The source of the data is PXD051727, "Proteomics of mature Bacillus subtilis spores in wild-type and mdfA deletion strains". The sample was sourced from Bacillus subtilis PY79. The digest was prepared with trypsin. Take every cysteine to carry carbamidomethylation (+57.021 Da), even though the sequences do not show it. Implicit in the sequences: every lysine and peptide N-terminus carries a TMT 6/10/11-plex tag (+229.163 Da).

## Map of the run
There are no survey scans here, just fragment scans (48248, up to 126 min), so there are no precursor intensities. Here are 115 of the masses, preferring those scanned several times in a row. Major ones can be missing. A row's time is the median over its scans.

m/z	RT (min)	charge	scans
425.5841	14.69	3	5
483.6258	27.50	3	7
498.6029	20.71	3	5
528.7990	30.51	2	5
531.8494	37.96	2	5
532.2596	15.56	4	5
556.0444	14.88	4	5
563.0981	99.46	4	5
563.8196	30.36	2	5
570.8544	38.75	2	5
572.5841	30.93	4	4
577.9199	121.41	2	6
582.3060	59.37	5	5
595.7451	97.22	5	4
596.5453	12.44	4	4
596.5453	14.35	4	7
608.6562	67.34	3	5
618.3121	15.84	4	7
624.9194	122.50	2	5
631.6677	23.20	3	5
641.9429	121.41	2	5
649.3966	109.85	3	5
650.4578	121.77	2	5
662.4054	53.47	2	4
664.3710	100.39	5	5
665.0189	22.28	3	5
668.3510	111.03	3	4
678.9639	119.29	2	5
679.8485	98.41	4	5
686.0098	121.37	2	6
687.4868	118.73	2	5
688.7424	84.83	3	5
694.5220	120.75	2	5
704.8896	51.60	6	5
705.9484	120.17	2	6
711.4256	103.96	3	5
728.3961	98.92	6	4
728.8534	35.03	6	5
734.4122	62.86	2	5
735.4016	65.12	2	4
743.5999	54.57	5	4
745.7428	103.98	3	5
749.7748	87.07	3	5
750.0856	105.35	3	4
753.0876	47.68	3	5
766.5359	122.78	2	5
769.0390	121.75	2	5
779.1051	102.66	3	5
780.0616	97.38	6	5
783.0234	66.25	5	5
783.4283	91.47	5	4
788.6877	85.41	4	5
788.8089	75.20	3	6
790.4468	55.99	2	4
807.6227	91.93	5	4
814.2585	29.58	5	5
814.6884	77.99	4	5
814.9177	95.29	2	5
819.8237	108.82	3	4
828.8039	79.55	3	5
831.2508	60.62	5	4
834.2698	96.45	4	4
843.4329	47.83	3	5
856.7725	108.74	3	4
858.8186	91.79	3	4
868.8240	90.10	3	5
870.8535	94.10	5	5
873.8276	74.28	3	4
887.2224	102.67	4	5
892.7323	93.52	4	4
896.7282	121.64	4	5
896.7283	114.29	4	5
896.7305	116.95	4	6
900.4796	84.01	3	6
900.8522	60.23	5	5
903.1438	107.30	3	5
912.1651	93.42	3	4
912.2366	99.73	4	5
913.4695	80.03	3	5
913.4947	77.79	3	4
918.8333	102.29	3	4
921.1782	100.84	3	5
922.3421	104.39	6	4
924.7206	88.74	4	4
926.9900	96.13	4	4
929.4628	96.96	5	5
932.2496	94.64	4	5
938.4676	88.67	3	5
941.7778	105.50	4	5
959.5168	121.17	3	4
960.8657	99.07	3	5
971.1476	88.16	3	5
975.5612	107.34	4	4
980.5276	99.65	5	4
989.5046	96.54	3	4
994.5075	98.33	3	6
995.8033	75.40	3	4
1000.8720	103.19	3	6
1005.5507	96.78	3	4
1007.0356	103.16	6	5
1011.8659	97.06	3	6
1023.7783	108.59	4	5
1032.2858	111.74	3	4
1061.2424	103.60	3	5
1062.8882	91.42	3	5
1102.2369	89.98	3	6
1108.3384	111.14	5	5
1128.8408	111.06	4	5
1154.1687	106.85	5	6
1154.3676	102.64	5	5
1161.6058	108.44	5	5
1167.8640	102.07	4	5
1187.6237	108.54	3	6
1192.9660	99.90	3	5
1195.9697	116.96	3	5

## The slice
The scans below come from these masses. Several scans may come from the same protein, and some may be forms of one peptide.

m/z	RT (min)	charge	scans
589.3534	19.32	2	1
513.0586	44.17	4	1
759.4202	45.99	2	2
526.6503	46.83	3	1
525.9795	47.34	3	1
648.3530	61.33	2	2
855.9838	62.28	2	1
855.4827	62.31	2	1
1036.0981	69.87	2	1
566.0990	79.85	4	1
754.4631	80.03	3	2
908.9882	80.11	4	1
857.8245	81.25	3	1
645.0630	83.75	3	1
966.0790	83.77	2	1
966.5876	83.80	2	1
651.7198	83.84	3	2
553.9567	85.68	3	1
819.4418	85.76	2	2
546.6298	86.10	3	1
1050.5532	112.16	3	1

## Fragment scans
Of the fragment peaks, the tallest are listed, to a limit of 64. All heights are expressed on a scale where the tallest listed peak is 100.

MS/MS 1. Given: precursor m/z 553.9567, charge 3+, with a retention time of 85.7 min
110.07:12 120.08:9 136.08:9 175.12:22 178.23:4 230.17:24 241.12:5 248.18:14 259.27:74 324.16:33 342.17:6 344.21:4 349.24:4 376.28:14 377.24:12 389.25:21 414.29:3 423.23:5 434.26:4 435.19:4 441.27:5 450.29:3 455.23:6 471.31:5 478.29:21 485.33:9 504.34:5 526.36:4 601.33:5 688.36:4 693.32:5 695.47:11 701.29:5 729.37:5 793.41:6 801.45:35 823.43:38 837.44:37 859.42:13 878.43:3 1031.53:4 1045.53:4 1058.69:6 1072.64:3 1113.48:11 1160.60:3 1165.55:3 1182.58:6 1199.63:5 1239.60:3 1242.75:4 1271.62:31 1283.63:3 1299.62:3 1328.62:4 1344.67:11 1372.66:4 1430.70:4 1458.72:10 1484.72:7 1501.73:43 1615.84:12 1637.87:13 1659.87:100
Match: FTPFDISPDTLR and a sodium ion in place of a proton (+21.982 Da), position not fixed by the fragments (high, 90%)
Protein: Endospore coat-associated protein YheC (yheC, O07544)
Marked peaks: y_1 (175.12), y_3 (389.25), y_5 (601.33), y_6 (688.36), y_7 (801.45), y_10 (1182.58), y_11 (1283.63), b_1 (377.24), b_2 (478.29), b_5 (859.42), b_9 (1271.62), b_10 (1372.66), y_10-NH3 (1165.55), a_1 (349.24), a_2 (450.29), a_10 (1344.67), parent (1659.87), int. D[+21.9819]ISP (435.19), immonium F (120.08), intact tag (230.17)

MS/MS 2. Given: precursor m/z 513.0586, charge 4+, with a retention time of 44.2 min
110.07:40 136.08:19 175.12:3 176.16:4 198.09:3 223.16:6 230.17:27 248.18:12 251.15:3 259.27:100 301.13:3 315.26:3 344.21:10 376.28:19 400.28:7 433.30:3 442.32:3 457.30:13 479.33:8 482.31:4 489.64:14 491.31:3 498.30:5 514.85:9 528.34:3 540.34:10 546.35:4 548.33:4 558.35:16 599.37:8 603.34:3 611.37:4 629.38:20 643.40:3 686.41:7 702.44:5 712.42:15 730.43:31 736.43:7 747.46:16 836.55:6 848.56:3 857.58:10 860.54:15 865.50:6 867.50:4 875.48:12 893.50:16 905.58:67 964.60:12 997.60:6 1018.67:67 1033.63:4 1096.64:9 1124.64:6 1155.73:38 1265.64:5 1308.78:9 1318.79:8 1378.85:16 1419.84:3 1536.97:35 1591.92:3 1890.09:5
Match: NITATYHIGKDK with an M+1 precursor (very high, 99%)
Protein: Endospore coat-associated protein YheC (yheC, O07544)
Marked peaks: y_1 (376.28), y_2 (491.31), y_3 (848.56), y_4 (905.58), y_5 (1018.67), y_6 (1155.73), y_7 (1318.79), y_8 (1419.84), y_10 (1591.92), b_1 (344.21), b_2 (457.30), b_3 (558.35), b_4 (629.38), b_5 (730.43), b_6 (893.50), b_3-H2O (540.34), b_4-H2O (611.37), b_5-H2O (712.42), b_6-H2O (875.48), a_5 (702.44), a_6 (865.50), int. HI-CO (223.16), int. HI (251.15), int. YH (301.13), int. IGKD (643.40), immonium H (110.07), immonium Y (136.08), intact tag (230.17)

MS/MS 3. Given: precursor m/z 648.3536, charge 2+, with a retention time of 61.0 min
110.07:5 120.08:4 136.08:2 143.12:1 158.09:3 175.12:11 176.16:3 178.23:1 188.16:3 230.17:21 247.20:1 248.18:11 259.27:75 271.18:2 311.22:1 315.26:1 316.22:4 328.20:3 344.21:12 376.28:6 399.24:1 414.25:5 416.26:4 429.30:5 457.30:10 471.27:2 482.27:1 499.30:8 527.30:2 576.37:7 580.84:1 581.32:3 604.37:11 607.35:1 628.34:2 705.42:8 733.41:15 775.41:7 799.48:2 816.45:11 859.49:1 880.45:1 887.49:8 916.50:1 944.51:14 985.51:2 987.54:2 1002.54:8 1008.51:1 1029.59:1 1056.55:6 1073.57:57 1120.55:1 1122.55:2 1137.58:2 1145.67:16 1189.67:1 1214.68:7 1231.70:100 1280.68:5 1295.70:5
Match: NLFEM[+15.9949]AGLR (very high, 99%)
Protein: Acetyl-coenzyme A carboxylase carboxyl transferase subunit alpha (accA, O34847)
Marked peaks: y_1 (175.12), y_4 (416.26), b_1 (344.21), b_2 (457.30), b_3 (604.37), b_4 (733.41), b_5 (880.45), b_7 (1008.51), y_1-NH3 (158.09), y_2-NH3 (271.18), y_3-NH3 (328.20), y_4-NH3 (399.24), y_5-CH4SO (499.30), y_6-CH4SO (628.34), y_7-CH4SO (775.41), b_5-CH4SO (816.45), b_7-CH4SO (944.51), a_1 (316.22), a_2 (429.30), a_3 (576.37), a_4 (705.42), parent (1295.70), immonium F (120.08), intact tag (230.17)

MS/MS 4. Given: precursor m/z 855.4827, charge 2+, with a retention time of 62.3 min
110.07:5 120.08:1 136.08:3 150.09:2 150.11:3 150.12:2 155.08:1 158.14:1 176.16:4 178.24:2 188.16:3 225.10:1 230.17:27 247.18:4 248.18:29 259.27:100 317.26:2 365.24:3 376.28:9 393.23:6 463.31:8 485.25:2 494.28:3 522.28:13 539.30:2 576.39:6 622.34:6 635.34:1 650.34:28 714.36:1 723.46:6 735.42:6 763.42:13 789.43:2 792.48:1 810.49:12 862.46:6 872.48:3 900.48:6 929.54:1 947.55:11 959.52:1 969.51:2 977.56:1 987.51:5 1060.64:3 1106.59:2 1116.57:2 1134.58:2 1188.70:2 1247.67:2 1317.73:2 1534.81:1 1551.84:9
Match: YEQIHSFLSK (very high, 99%)
Protein: Endospore coat-associated protein YheC (yheC, O07544)
Marked peaks: y_1 (376.28), y_2 (463.31), y_3 (576.39), y_4 (723.46), y_5 (810.49), y_6 (947.55), y_7 (1060.64), y_8 (1188.70), y_9 (1317.73), b_1 (393.23), b_2 (522.28), b_3 (650.34), b_4 (763.42), b_5 (900.48), b_6 (987.51), b_7 (1134.58), b_8 (1247.67), y_5-H2O (792.48), y_6-H2O (929.54), b_6-H2O (969.51), b_6-H2O²⁺ (485.25), b_7-H2O (1116.57), a_1 (365.24), a_2 (494.28), a_3 (622.34), a_4 (735.42), a_5 (872.48), a_6 (959.52), a_7 (1106.59), int. HS (225.10), immonium H (110.07), immonium F (120.08), immonium Y (136.08), intact tag (230.17)

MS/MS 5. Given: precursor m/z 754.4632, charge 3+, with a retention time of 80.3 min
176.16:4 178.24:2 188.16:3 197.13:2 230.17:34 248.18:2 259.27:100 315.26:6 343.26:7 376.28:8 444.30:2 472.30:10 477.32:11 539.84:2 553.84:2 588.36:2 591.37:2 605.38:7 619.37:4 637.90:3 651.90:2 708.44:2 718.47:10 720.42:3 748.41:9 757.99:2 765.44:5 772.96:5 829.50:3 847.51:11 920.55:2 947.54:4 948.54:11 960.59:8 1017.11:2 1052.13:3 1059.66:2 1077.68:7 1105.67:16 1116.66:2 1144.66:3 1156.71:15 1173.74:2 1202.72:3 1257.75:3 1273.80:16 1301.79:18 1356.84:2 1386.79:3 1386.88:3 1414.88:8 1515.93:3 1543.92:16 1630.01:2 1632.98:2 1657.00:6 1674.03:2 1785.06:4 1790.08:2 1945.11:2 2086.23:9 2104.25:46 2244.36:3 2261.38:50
Match: LEFEKPVIELQTK (very high, 99%)
Protein: Acetyl-coenzyme A carboxylase carboxyl transferase subunit alpha (accA, O34847)
Marked peaks: y_1 (376.28), y_2 (477.32), y_3 (605.38), y_4 (718.47), y_5 (847.51), y_7 (1059.66), y_8 (1156.71), y_11 (1790.08), b_1 (343.26), b_2 (472.30), b_3 (619.37), b_4 (748.41), b_5 (1105.67), b_6 (1202.72), b_7 (1301.79), b_8 (1414.88), b_9 (1543.92), b_10 (1657.00), b_11 (1785.06), y_3-NH3 (588.36), y_5-H2O (829.50), a_1 (315.26), a_2 (444.30), a_3 (591.37), a_4 (720.42), a_5 (1077.68), a_7 (1273.80), a_8 (1386.88), a_9 (1515.93), parent (2261.38), intact tag (230.17)

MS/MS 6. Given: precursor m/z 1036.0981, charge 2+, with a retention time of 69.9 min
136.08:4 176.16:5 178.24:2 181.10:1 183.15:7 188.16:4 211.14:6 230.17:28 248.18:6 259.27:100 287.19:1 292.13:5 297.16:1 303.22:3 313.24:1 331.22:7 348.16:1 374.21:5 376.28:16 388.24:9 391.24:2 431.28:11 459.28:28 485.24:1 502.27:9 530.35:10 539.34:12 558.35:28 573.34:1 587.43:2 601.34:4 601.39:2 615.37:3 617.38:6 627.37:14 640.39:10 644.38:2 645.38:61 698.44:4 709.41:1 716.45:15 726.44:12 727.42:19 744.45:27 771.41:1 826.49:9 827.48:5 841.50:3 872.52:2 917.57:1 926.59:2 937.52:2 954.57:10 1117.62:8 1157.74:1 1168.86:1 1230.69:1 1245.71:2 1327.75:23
Match: TGAVSVPIYQVSTYK (very high, 99%)
Protein: Cystathionine gamma-lyase (mccB, O05394)
Marked peaks: y_1 (376.28), y_2 (539.34), y_3 (640.39), y_4 (727.42), y_5 (826.49), y_7 (1117.62), y_8 (1230.69), y_9 (1327.75), b_1 (331.22), b_2 (388.24), b_3 (459.28), b_4 (558.35), b_5 (645.38), b_6 (744.45), b_7 (841.50), b_10 (1245.71), y_4-H2O (709.41), y_6-NH3 (937.52), b_5-H2O (627.37), b_6-H2O (726.44), a_1 (303.22), a_3 (431.28), a_4 (530.35), a_5 (617.38), a_6 (716.45), int. PI-CO (183.15), int. PI (211.14), int. YQ (292.13), int. PIY (374.21), int. PIYQ (502.27), int. PIYQV (601.34), immonium Y (136.08), intact tag (230.17)

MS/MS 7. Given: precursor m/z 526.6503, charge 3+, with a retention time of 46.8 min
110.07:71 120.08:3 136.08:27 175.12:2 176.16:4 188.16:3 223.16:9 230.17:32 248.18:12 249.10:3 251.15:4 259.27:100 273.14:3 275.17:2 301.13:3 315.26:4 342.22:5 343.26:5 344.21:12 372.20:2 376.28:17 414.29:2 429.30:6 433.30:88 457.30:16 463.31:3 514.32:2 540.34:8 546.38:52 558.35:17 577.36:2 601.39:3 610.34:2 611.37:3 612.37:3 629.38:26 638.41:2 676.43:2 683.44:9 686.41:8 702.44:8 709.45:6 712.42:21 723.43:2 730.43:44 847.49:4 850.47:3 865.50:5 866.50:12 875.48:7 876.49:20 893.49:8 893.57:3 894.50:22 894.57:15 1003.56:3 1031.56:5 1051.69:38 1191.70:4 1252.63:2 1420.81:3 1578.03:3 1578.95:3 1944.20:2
Match: NITATYHIGK with an M+2 precursor (very high, 99%)
Protein: Endospore coat-associated protein YheC (yheC, O07544)
Marked peaks: y_1 (376.28), y_2 (433.30), y_3 (546.38), y_4 (683.44), y_4²⁺ (342.22), b_1 (344.21), b_2 (457.30), b_3 (558.35), b_4 (629.38), b_5 (730.43), b_6 (893.49), b_3-H2O (540.34), b_4-H2O (611.37), b_5-H2O (712.42), b_6-H2O (875.48), a_2 (429.30), a_4 (601.39), a_5 (702.44), a_6 (865.50), int. HI-CO (223.16), int. HI (251.15), int. YH-CO (273.14), int. YH (301.13), immonium H (110.07), immonium Y (136.08), intact tag (230.17), b_4-H2O iso1 (612.37), a_6 iso1 (866.50), b_6-H2O iso1 (876.49), b_6 iso1 (894.50)

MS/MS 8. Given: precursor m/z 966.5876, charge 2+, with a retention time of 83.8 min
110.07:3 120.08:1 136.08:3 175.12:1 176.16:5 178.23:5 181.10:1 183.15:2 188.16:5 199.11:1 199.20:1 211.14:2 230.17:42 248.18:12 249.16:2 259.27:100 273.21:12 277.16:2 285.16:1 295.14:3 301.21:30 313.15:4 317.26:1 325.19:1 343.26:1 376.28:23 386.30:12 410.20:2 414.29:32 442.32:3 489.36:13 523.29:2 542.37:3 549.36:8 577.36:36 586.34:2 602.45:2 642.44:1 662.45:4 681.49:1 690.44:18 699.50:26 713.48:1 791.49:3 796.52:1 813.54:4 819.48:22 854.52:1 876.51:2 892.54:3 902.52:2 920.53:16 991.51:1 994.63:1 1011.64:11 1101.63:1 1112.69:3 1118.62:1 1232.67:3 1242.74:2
Match: AIYIETPTNPLLK with an M+1 precursor (very high, 99%)
Protein: Cystathionine gamma-lyase (mccB, O05394)
Marked peaks: y_1 (376.28), y_2 (489.36), y_3 (602.45), y_4 (699.50), y_5 (813.54), y_7 (1011.64), y_8 (1112.69), b_1 (301.21), b_2 (414.29), b_3 (577.36), b_4 (690.44), b_5 (819.48), b_6 (920.53), b_8 (1118.62), b_9 (1232.67), y_4-H2O (681.49), y_5-NH3 (796.52), b_6-H2O (902.52), a_1 (273.21), a_2 (386.30), a_3 (549.36), a_4 (662.45), a_5 (791.49), a_6 (892.54), int. TP-H2O (181.10), int. PL-CO (183.15), int. TP (199.11), int. PL (211.14), int. IY-CO (249.16), int. IY (277.16), int. PTN-H2O (295.14), int. PTN (313.15), int. NPL (325.19), int. PTNP (410.20), int. PTNPL (523.29), immonium Y (136.08), intact tag (230.17)

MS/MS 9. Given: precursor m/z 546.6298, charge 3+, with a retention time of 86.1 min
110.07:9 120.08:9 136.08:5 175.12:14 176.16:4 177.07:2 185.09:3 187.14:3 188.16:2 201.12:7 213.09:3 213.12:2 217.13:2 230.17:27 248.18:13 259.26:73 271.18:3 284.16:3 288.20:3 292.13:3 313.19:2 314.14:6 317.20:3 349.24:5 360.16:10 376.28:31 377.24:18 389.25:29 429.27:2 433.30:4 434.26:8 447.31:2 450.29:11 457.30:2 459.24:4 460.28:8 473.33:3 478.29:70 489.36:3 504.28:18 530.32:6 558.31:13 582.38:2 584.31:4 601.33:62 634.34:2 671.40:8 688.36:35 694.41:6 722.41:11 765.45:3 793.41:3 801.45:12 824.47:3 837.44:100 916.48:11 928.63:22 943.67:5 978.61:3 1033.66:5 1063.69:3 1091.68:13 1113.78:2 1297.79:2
Relative to scan 1, the neutral mass is about 21.98 Da lighter. The peaks in common include scan 1's b_1, b_2, y_1, y_3, y_5, y_6 and y_7. Moved by the same mass: scan 1's b_5 to 837.44.
Match: FTPFDISPDTLR (very high, 99%)
Protein: Endospore coat-associated protein YheC (yheC, O07544)
Marked peaks: y_1 (175.12), y_2 (288.20), y_3 (389.25), y_4 (504.28), y_5 (601.33), y_6 (688.36), y_7 (801.45), y_8 (916.48), b_1 (377.24), b_2 (478.29), b_4 (722.41), b_5 (837.44), y_2-NH3 (271.18), y_5-NH3 (584.31), b_2-H2O (460.28), a_1 (349.24), a_2 (450.29), a_4 (694.41), int. SP (185.09), int. IS (201.12), int. PD (213.09), int. PDT (314.14), int. PFD (360.16), immonium F (120.08), intact tag (230.17)

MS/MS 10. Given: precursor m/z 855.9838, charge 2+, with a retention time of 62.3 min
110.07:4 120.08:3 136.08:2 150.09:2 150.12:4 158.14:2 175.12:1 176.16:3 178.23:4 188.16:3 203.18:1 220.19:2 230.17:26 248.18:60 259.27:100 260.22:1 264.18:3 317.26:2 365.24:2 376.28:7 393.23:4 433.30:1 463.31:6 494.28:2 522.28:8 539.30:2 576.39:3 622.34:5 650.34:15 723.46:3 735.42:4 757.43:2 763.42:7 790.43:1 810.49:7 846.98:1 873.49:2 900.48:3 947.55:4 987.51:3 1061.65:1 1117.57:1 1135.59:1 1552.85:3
Match: YEQIHSFLSK with an M+1 precursor (very high, 99%)
Protein: Endospore coat-associated protein YheC (yheC, O07544)
Marked peaks: y_1 (376.28), y_2 (463.31), y_3 (576.39), y_4 (723.46), y_5 (810.49), y_6 (947.55), b_1 (393.23), b_2 (522.28), b_3 (650.34), b_4 (763.42), b_5 (900.48), b_6 (987.51), a_1 (365.24), a_2 (494.28), a_3 (622.34), a_4 (735.42), immonium H (110.07), immonium F (120.08), immonium Y (136.08), intact tag (230.17)

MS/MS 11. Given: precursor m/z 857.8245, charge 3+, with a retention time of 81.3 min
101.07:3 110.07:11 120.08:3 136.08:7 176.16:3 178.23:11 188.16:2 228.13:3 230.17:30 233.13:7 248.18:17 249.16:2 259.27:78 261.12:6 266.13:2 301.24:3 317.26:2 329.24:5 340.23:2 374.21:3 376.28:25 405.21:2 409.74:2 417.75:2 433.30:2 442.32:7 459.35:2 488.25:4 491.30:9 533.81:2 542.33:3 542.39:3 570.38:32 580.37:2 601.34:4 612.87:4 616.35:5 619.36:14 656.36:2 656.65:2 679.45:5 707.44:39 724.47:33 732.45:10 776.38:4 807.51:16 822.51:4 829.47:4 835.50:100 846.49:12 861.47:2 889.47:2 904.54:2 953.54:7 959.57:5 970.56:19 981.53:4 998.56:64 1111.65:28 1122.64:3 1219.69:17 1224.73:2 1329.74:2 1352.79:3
Match: VLQHQYLLQPYLNIQDK (very high, 99%)
Protein: Endospore coat-associated protein YheC (yheC, O07544)
Marked peaks: y_1 (376.28), y_2 (491.30), y_3 (619.36), y_4 (732.45), y_5 (846.49), y_6 (959.57), y_7 (1122.64), y_8 (1219.69), b_1 (329.24), b_2 (442.32), b_3 (570.38), b_4 (707.44), b_5 (835.50), b_6 (998.56), b_7 (1111.65), b_8 (1224.73), b_8²⁺ (612.87), b_9 (1352.79), y_5-NH3 (829.47), y_9-H2O (1329.74), b_5-NH3²⁺ (409.74), b_6-NH3 (981.53), a_1 (301.24), a_3 (542.39), a_4 (679.45), a_5 (807.51), int. LN (228.13), int. PY-CO (233.13), int. PY (261.12), int. QH (266.13), int. PYL (374.21), int. QYL (405.21), int. PYLN (488.25), int. PYLNI (601.34), immonium Q (101.07), immonium H (110.07), immonium Y (136.08), intact tag (230.17)

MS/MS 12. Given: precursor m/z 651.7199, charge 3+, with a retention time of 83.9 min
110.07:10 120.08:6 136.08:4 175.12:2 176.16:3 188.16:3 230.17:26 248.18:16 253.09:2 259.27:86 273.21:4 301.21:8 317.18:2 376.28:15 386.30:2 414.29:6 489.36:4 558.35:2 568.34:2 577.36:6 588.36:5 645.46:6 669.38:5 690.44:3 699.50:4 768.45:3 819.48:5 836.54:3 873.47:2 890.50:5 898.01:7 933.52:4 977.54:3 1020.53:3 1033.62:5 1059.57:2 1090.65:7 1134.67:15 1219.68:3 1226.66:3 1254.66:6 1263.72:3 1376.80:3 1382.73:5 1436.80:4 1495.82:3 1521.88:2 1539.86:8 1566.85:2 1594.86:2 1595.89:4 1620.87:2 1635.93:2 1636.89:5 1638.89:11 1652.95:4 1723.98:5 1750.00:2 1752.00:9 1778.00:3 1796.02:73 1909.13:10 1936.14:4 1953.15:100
Match: unidentified

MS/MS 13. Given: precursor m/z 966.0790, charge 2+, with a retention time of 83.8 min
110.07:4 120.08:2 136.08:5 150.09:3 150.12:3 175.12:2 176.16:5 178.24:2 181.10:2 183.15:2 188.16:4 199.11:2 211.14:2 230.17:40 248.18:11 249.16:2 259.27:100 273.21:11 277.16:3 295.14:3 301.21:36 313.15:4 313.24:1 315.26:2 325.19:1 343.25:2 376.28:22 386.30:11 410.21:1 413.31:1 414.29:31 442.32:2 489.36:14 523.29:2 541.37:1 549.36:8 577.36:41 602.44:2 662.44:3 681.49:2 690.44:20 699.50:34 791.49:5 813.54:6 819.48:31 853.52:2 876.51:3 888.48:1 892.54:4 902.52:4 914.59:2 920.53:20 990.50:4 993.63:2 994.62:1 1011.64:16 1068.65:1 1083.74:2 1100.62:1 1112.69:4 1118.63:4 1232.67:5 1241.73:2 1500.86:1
Match: AIYIETPTNPLLK (high, 90%)
Protein: Cystathionine gamma-lyase (mccB, O05394)
Marked peaks: y_1 (376.28), y_2 (489.36), y_3 (602.44), y_4 (699.50), y_5 (813.54), y_6 (914.59), y_7 (1011.64), y_8 (1112.69), y_9 (1241.73), b_1 (301.21), b_2 (414.29), b_3 (577.36), b_4 (690.44), b_5 (819.48), b_6 (920.53), b_8 (1118.63), b_9 (1232.67), y_4-H2O (681.49), y_7-H2O (993.63), y_7-NH3 (994.62), y_11-NH3 (1500.86), b_6-H2O (902.52), b_8-H2O (1100.62), a_1 (273.21), a_2 (386.30), a_3 (549.36), a_4 (662.44), a_5 (791.49), a_6 (892.54), int. TP-H2O (181.10), int. PL-CO (183.15), int. TP (199.11), int. PL (211.14), int. IY-CO (249.16), int. IY (277.16), int. PTN-H2O (295.14), int. PTN (313.15), int. NPL (325.19), int. PTNP (410.21), int. PTNPL (523.29), immonium Y (136.08), intact tag (230.17)

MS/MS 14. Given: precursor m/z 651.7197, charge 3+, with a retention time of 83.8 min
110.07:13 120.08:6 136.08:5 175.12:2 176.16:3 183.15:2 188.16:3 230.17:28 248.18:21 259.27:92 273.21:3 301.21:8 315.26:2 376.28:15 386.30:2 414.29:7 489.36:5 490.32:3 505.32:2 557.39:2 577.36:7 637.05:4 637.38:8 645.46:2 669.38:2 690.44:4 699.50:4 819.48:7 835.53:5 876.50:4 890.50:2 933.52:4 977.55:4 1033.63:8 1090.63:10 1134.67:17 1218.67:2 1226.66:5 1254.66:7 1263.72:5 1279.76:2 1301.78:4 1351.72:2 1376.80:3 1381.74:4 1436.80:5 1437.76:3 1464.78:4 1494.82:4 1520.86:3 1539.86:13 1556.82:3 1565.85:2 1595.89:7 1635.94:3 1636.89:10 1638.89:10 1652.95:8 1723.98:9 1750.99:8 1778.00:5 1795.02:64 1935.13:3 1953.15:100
Match: no confident match

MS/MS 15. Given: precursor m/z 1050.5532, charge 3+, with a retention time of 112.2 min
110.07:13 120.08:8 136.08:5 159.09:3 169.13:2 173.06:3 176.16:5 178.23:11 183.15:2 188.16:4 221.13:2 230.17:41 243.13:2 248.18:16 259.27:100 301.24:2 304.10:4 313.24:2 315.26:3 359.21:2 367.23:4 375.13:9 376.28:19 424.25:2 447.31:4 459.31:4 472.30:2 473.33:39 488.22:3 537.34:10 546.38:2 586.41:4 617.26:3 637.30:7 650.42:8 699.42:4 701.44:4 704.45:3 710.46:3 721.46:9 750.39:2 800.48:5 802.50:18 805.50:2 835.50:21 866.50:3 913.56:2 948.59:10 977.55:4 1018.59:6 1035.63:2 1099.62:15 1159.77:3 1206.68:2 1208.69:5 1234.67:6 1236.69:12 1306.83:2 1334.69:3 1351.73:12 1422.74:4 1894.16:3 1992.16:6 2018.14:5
Match: HGLLANLSGGSDALTFDSWFEDIPK with an M+1 precursor (very high, 99%)
Protein: Endospore coat-associated protein YheC (yheC, O07544)
Marked peaks: y_1 (376.28), y_2 (473.33), y_3 (586.41), y_4 (701.44), y_6 (977.55), b_1 (367.23), b_2 (424.25), b_3 (537.34), b_4 (650.42), b_5 (721.46), b_6 (835.50), b_7 (948.59), b_11 (1236.69), b_12 (1351.73), b_8-NH3 (1018.59), b_12-NH3 (1334.69), immonium H (110.07), immonium F (120.08), immonium W (159.09), intact tag (230.17)

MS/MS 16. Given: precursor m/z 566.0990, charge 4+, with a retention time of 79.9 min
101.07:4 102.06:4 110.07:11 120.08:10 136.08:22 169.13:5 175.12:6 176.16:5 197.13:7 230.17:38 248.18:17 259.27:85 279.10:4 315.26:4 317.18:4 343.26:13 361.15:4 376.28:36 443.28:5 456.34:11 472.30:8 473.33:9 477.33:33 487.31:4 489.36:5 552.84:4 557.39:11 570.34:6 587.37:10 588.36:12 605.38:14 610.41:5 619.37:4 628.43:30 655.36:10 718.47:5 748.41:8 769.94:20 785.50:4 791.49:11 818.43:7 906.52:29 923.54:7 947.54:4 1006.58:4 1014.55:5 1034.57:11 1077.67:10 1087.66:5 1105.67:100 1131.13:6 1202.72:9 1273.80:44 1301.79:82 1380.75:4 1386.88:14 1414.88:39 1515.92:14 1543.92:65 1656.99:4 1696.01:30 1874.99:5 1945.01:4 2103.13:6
The same neutral mass as scan 5, in a different charge state and at about the same time. The peaks in common include that scan's b_7, b_8, b_9, b_10, y_1, y_2, y_3 and y_4.
Match: LEFEKPVIELQTK (very high, 99%)
Protein: Acetyl-coenzyme A carboxylase carboxyl transferase subunit alpha (accA, O34847)
Marked peaks: y_1 (376.28), y_2 (477.33), y_3 (605.38), y_4 (718.47), b_1 (343.26), b_2 (472.30), b_3 (619.37), b_4 (748.41), b_5 (1105.67), b_6 (1202.72), b_7 (1301.79), b_8 (1414.88), b_9 (1543.92), b_10 (1656.99), y_3-H2O (587.37), y_3-NH3 (588.36), y_8-NH3²⁺ (570.34), b_5-H2O (1087.66), a_1 (315.26), a_5 (1077.67), a_7 (1273.80), a_8 (1386.88), a_9 (1515.92), int. PV-CO (169.13), int. PV (197.13), int. EK (487.31), immonium E (102.06), immonium F (120.08), intact tag (230.17)

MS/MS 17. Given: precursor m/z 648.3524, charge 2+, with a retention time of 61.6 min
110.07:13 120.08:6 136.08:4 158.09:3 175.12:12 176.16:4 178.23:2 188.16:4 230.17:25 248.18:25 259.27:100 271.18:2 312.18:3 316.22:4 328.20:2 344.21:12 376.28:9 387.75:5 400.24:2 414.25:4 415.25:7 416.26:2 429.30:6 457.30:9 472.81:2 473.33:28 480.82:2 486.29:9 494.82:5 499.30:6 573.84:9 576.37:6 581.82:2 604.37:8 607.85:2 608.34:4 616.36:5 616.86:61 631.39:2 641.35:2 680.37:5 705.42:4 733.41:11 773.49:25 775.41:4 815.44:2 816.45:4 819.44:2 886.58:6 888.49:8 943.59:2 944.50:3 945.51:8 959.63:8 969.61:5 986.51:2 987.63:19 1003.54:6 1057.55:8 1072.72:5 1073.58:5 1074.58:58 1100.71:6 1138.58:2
Same precursor as scan 3. Recurring here: that scan's b_1, b_2, b_3, b_4, y_1 and y_4.
Match: NLFEM[+15.9949]AGLR (high, 90%)
Protein: Acetyl-coenzyme A carboxylase carboxyl transferase subunit alpha (accA, O34847)
Marked peaks: y_1 (175.12), y_4 (416.26), b_1 (344.21), b_2 (457.30), b_3 (604.37), b_4 (733.41), y_1-NH3 (158.09), y_2-NH3 (271.18), y_3-NH3 (328.20), y_5-CH4SO (499.30), y_7-CH4SO (775.41), y_8-CH4SO (888.49), b_5-CH4SO (816.45), b_7-CH4SO (944.50), a_1 (316.22), a_2 (429.30), a_3 (576.37), a_4 (705.42), parent-CH4SO²⁺ (616.36), immonium F (120.08), intact tag (230.17)

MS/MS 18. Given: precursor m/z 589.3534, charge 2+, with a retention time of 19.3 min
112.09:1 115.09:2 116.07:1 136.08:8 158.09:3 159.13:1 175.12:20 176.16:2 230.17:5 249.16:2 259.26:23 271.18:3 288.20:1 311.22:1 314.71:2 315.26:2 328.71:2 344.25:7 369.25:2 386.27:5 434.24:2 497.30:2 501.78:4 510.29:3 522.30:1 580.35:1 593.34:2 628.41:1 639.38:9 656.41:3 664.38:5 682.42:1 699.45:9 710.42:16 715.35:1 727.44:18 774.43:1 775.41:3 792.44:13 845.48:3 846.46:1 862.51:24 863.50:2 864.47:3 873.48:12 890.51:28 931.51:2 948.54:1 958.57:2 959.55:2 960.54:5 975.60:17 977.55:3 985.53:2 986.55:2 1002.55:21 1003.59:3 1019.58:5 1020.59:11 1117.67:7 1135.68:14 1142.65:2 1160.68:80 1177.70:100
Match: RQAAAYIR (very high, 99%)
Protein: Large ribosomal subunit protein bL17 (rplQ, P20277)
Marked peaks: y_1 (175.12), y_2 (288.20), y_4 (522.30), y_5 (593.34), y_6 (664.38), y_7 (792.44), b_1 (386.27), b_4 (656.41), b_4²⁺ (328.71), b_5 (727.44), b_6 (890.51), b_7 (1003.59), y_1-NH3 (158.09), y_2-NH3 (271.18), y_3-NH3 (434.24), y_7-NH3 (775.41), b_2-NH3 (497.30), b_4-NH3 (639.38), b_5-NH3 (710.42), b_6-NH3 (873.48), a_4 (628.41), a_5 (699.45), a_6 (862.51), a_7 (975.60), parent-H2O²⁺ (580.35), parent (1177.70), immonium R-NH3 (112.09), immonium Y (136.08), intact tag (230.17)

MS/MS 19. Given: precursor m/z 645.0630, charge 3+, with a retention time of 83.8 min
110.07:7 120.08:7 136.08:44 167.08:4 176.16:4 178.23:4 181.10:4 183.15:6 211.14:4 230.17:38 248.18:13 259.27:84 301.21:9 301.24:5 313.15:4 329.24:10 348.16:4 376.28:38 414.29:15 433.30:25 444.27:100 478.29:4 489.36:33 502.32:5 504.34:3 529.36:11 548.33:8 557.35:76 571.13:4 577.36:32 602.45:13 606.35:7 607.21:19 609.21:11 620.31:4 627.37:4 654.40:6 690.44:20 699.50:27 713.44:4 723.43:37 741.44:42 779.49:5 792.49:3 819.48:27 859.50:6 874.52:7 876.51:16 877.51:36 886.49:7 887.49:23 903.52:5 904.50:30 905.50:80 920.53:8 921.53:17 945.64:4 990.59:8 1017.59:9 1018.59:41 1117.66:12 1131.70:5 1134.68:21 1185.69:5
Match: AIYIETPTNPLLK with an M+2 precursor (very high, 99%)
Protein: Cystathionine gamma-lyase (mccB, O05394)
Marked peaks: y_1 (376.28), y_2 (489.36), y_3 (602.45), y_4 (699.50), b_1 (301.21), b_2 (414.29), b_3 (577.36), b_4 (690.44), b_5 (819.48), b_6 (920.53), b_7 (1017.59), int. PTN (313.15), immonium Y (136.08), intact tag (230.17), b_6 iso1 (921.53), b_7 iso1 (1018.59)

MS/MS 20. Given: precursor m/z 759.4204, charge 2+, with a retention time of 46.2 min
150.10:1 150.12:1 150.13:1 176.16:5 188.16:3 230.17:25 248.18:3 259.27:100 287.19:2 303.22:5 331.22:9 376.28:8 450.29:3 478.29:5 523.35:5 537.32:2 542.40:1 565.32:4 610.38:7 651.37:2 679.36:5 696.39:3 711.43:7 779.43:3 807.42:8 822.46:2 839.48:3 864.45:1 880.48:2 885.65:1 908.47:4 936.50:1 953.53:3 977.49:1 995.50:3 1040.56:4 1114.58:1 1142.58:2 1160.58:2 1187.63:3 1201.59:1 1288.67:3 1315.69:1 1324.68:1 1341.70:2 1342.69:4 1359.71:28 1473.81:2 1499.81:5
Match: TFSNQTSFK (very high, 99%)
Protein: Endospore coat-associated protein YheC (yheC, O07544)
Marked peaks: y_1 (376.28), y_2 (523.35), y_3 (610.38), y_4 (711.43), y_5 (839.48), y_6 (953.53), y_7 (1040.56), y_8 (1187.63), b_1 (331.22), b_2 (478.29), b_3 (565.32), b_4 (679.36), b_5 (807.42), b_6 (908.47), b_7 (995.50), b_8 (1142.58), y_5-NH3 (822.46), y_6-NH3 (936.50), b_7-H2O (977.49), a_1 (303.22), a_2 (450.29), a_3 (537.32), a_4 (651.37), a_5 (779.43), a_6 (880.48), a_8 (1114.58), intact tag (230.17)

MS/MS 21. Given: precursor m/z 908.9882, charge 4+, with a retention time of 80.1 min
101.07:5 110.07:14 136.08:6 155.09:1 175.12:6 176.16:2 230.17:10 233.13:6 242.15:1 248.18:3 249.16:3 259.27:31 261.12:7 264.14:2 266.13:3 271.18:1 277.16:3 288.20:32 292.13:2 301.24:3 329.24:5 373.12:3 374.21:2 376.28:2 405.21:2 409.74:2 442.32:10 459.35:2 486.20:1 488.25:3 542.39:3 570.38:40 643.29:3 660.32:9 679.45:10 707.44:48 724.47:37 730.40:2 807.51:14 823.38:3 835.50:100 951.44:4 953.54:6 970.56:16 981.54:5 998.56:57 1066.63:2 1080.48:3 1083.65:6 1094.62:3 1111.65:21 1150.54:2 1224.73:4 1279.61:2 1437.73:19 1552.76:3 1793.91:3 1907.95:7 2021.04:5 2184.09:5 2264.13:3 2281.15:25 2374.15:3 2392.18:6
Compared with scan 11, the neutral mass is about 1061.47 Da heavier. Recurring here: scan 11's b_1, b_2, b_3, b_4, b_5, b_6, b_7 and b_8. Moved by the same mass: scan 11's y_1 to 1437.73 (y_9 here), y_2 to 1552.76 (y_10 here), y_4 to 1793.91 (y_12 here), y_5 to 1907.95 (y_13 here), y_6 to 2021.04 (y_14 here).
Match: VLQHQYLLQPYLNIQDKEQYPCDIR (very high, 99%)
Protein: Endospore coat-associated protein YheC (yheC, O07544)
Marked peaks: y_1 (175.12), y_2 (288.20), y_5 (660.32), y_6 (823.38), y_7 (951.44), y_8 (1080.48), y_9 (1437.73), y_10 (1552.76), y_12 (1793.91), y_13 (1907.95), y_14 (2021.04), y_15 (2184.09), y_16 (2281.15), b_1 (329.24), b_2 (442.32), b_3 (570.38), b_4 (707.44), b_5 (835.50), b_6 (998.56), b_7 (1111.65), b_8 (1224.73), y_2-NH3 (271.18), y_5-NH3 (643.29), y_16-NH3 (2264.13), y_17-NH3 (2392.18), b_5-NH3²⁺ (409.74), b_6-NH3 (981.54), b_7-NH3 (1094.62), a_1 (301.24), a_3 (542.39), a_4 (679.45), a_5 (807.51), a_7 (1083.65), int. PY-CO (233.13), int. LQ (242.15), int. YL-CO (249.16), int. PY (261.12), int. QY-CO (264.14), int. QH (266.13), int. YL (277.16), int. QY (292.13), int. PCD (373.12), int. PYL (374.21), int. QYL (405.21), int. PCDI (486.20), int. PYLN (488.25), int. QDKE (730.40), immonium Q (101.07), immonium H (110.07), immonium Y (136.08), intact tag (230.17)

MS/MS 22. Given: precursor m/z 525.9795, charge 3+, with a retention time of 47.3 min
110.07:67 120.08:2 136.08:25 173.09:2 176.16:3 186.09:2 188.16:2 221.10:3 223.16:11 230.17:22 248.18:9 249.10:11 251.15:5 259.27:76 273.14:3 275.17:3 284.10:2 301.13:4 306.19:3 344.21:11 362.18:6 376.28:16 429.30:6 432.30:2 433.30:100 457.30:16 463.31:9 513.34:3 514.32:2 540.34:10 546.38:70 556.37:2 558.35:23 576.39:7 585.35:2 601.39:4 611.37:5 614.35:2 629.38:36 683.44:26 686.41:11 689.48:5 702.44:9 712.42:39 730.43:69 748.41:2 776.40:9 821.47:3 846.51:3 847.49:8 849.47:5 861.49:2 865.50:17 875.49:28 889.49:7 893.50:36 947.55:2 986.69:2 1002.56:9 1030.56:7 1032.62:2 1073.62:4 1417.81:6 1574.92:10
Match: NITATYHIGK (very high, 99%)
Protein: Endospore coat-associated protein YheC (yheC, O07544)
Marked peaks: y_1 (376.28), y_2 (433.30), y_3 (546.38), y_4 (683.44), y_5 (846.51), y_6 (947.55), b_1 (344.21), b_2 (457.30), b_3 (558.35), b_4 (629.38), b_5 (730.43), b_6 (893.50), b_7 (1030.56), b_3-H2O (540.34), b_4-H2O (611.37), b_5-H2O (712.42), b_6-H2O (875.49), a_2 (429.30), a_4 (601.39), a_5 (702.44), a_6 (865.50), a_7 (1002.56), int. TA (173.09), int. HI-CO (223.16), int. HI (251.15), int. YH-CO (273.14), int. YH (301.13), immonium H (110.07), immonium Y (136.08), intact tag (230.17)

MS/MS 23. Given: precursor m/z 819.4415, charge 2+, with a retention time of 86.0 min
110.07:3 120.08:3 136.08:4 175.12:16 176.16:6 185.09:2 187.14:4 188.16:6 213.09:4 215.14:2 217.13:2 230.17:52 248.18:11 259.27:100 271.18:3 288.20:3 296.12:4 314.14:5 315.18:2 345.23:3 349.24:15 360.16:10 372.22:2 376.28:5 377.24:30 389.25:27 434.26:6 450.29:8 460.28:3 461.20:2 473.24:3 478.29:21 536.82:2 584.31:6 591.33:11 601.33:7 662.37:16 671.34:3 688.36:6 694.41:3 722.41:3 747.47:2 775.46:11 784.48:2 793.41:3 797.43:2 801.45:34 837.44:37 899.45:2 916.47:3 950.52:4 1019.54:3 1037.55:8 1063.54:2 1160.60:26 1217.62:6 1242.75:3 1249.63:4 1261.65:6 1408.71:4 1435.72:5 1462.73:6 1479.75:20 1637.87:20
Same neutral mass as scan 9, at another charge and at about the same time. The peaks in common include that scan's b_5, y_1, y_2, y_3, y_5, y_6, y_7 and y_8.
Match: FTPFDISPDTLR (very high, 99%)
Protein: Endospore coat-associated protein YheC (yheC, O07544)
Marked peaks: y_1 (175.12), y_2 (288.20), y_3 (389.25), y_5 (601.33), y_6 (688.36), y_7 (801.45), y_8 (916.47), y_9 (1063.54), y_10 (1160.60), y_11 (1261.65), b_1 (377.24), b_2 (478.29), b_4 (722.41), b_5 (837.44), b_6 (950.52), b_7 (1037.55), b_9 (1249.63), y_2-NH3 (271.18), y_3-NH3 (372.22), y_5-NH3 (584.31), y_6-NH3 (671.34), y_8-NH3 (899.45), b_2-H2O (460.28), b_7-H2O (1019.54), a_1 (349.24), a_2 (450.29), a_4 (694.41), parent (1637.87), int. SP (185.09), int. TL-CO (187.14), int. PD (213.09), int. TL (215.14), int. PDT-H2O (296.12), int. PDT (314.14), int. PFD (360.16), int. TPFD (461.20), int. PFDI (473.24), immonium F (120.08), intact tag (230.17)

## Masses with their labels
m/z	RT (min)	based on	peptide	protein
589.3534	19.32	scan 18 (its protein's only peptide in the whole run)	RQAAAYIR	rplQ (rests on one peptide)
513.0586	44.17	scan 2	NITATYHIGKDK with an M+1 precursor	yheC
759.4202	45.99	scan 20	TFSNQTSFK	yheC
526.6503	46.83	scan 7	NITATYHIGK with an M+2 precursor	yheC
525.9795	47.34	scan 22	NITATYHIGK	yheC
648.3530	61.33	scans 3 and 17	NLFEM[+15.9949]AGLR	accA
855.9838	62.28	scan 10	YEQIHSFLSK with an M+1 precursor	yheC
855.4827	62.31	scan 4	YEQIHSFLSK	yheC
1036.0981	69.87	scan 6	TGAVSVPIYQVSTYK	mccB
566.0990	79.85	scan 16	LEFEKPVIELQTK	accA
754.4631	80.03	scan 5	LEFEKPVIELQTK	accA
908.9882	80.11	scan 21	VLQHQYLLQPYLNIQDKEQYPCDIR	yheC
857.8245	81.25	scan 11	VLQHQYLLQPYLNIQDK	yheC
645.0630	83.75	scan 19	AIYIETPTNPLLK with an M+2 precursor	mccB
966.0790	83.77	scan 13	AIYIETPTNPLLK	mccB
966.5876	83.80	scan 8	AIYIETPTNPLLK with an M+1 precursor	mccB
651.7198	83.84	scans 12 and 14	not assigned	-
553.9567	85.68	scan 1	FTPFDISPDTLR plus a sodium ion in place of a proton (+21.982 Da), site not determined	yheC
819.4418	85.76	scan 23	FTPFDISPDTLR	yheC
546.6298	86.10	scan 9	FTPFDISPDTLR	yheC
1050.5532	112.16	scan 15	HGLLANLSGGSDALTFDSWFEDIPK with an M+1 precursor	yheC

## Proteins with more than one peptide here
- Scans 1, 2, 4, 7, 9, 10, 11, 15, 20, 21, 22 and 23: 8 peptides of Endospore coat-associated protein YheC (yheC, O07544). These scans cover residues 35-46, 134-143, 169-180, 184-192, 198-222 and 246-270 of its 363 residues.
- Scans 3, 5, 16 and 17: 2 peptides of Acetyl-coenzyme A carboxylase carboxyl transferase subunit alpha (accA, O34847). These scans cover residues 5-17 and 180-188 of its 325 residues.
- Scans 6, 8, 13 and 19: 2 peptides of Cystathionine gamma-lyase (mccB, O05394). These scans cover residues 18-32 and 137-149 of its 379 residues.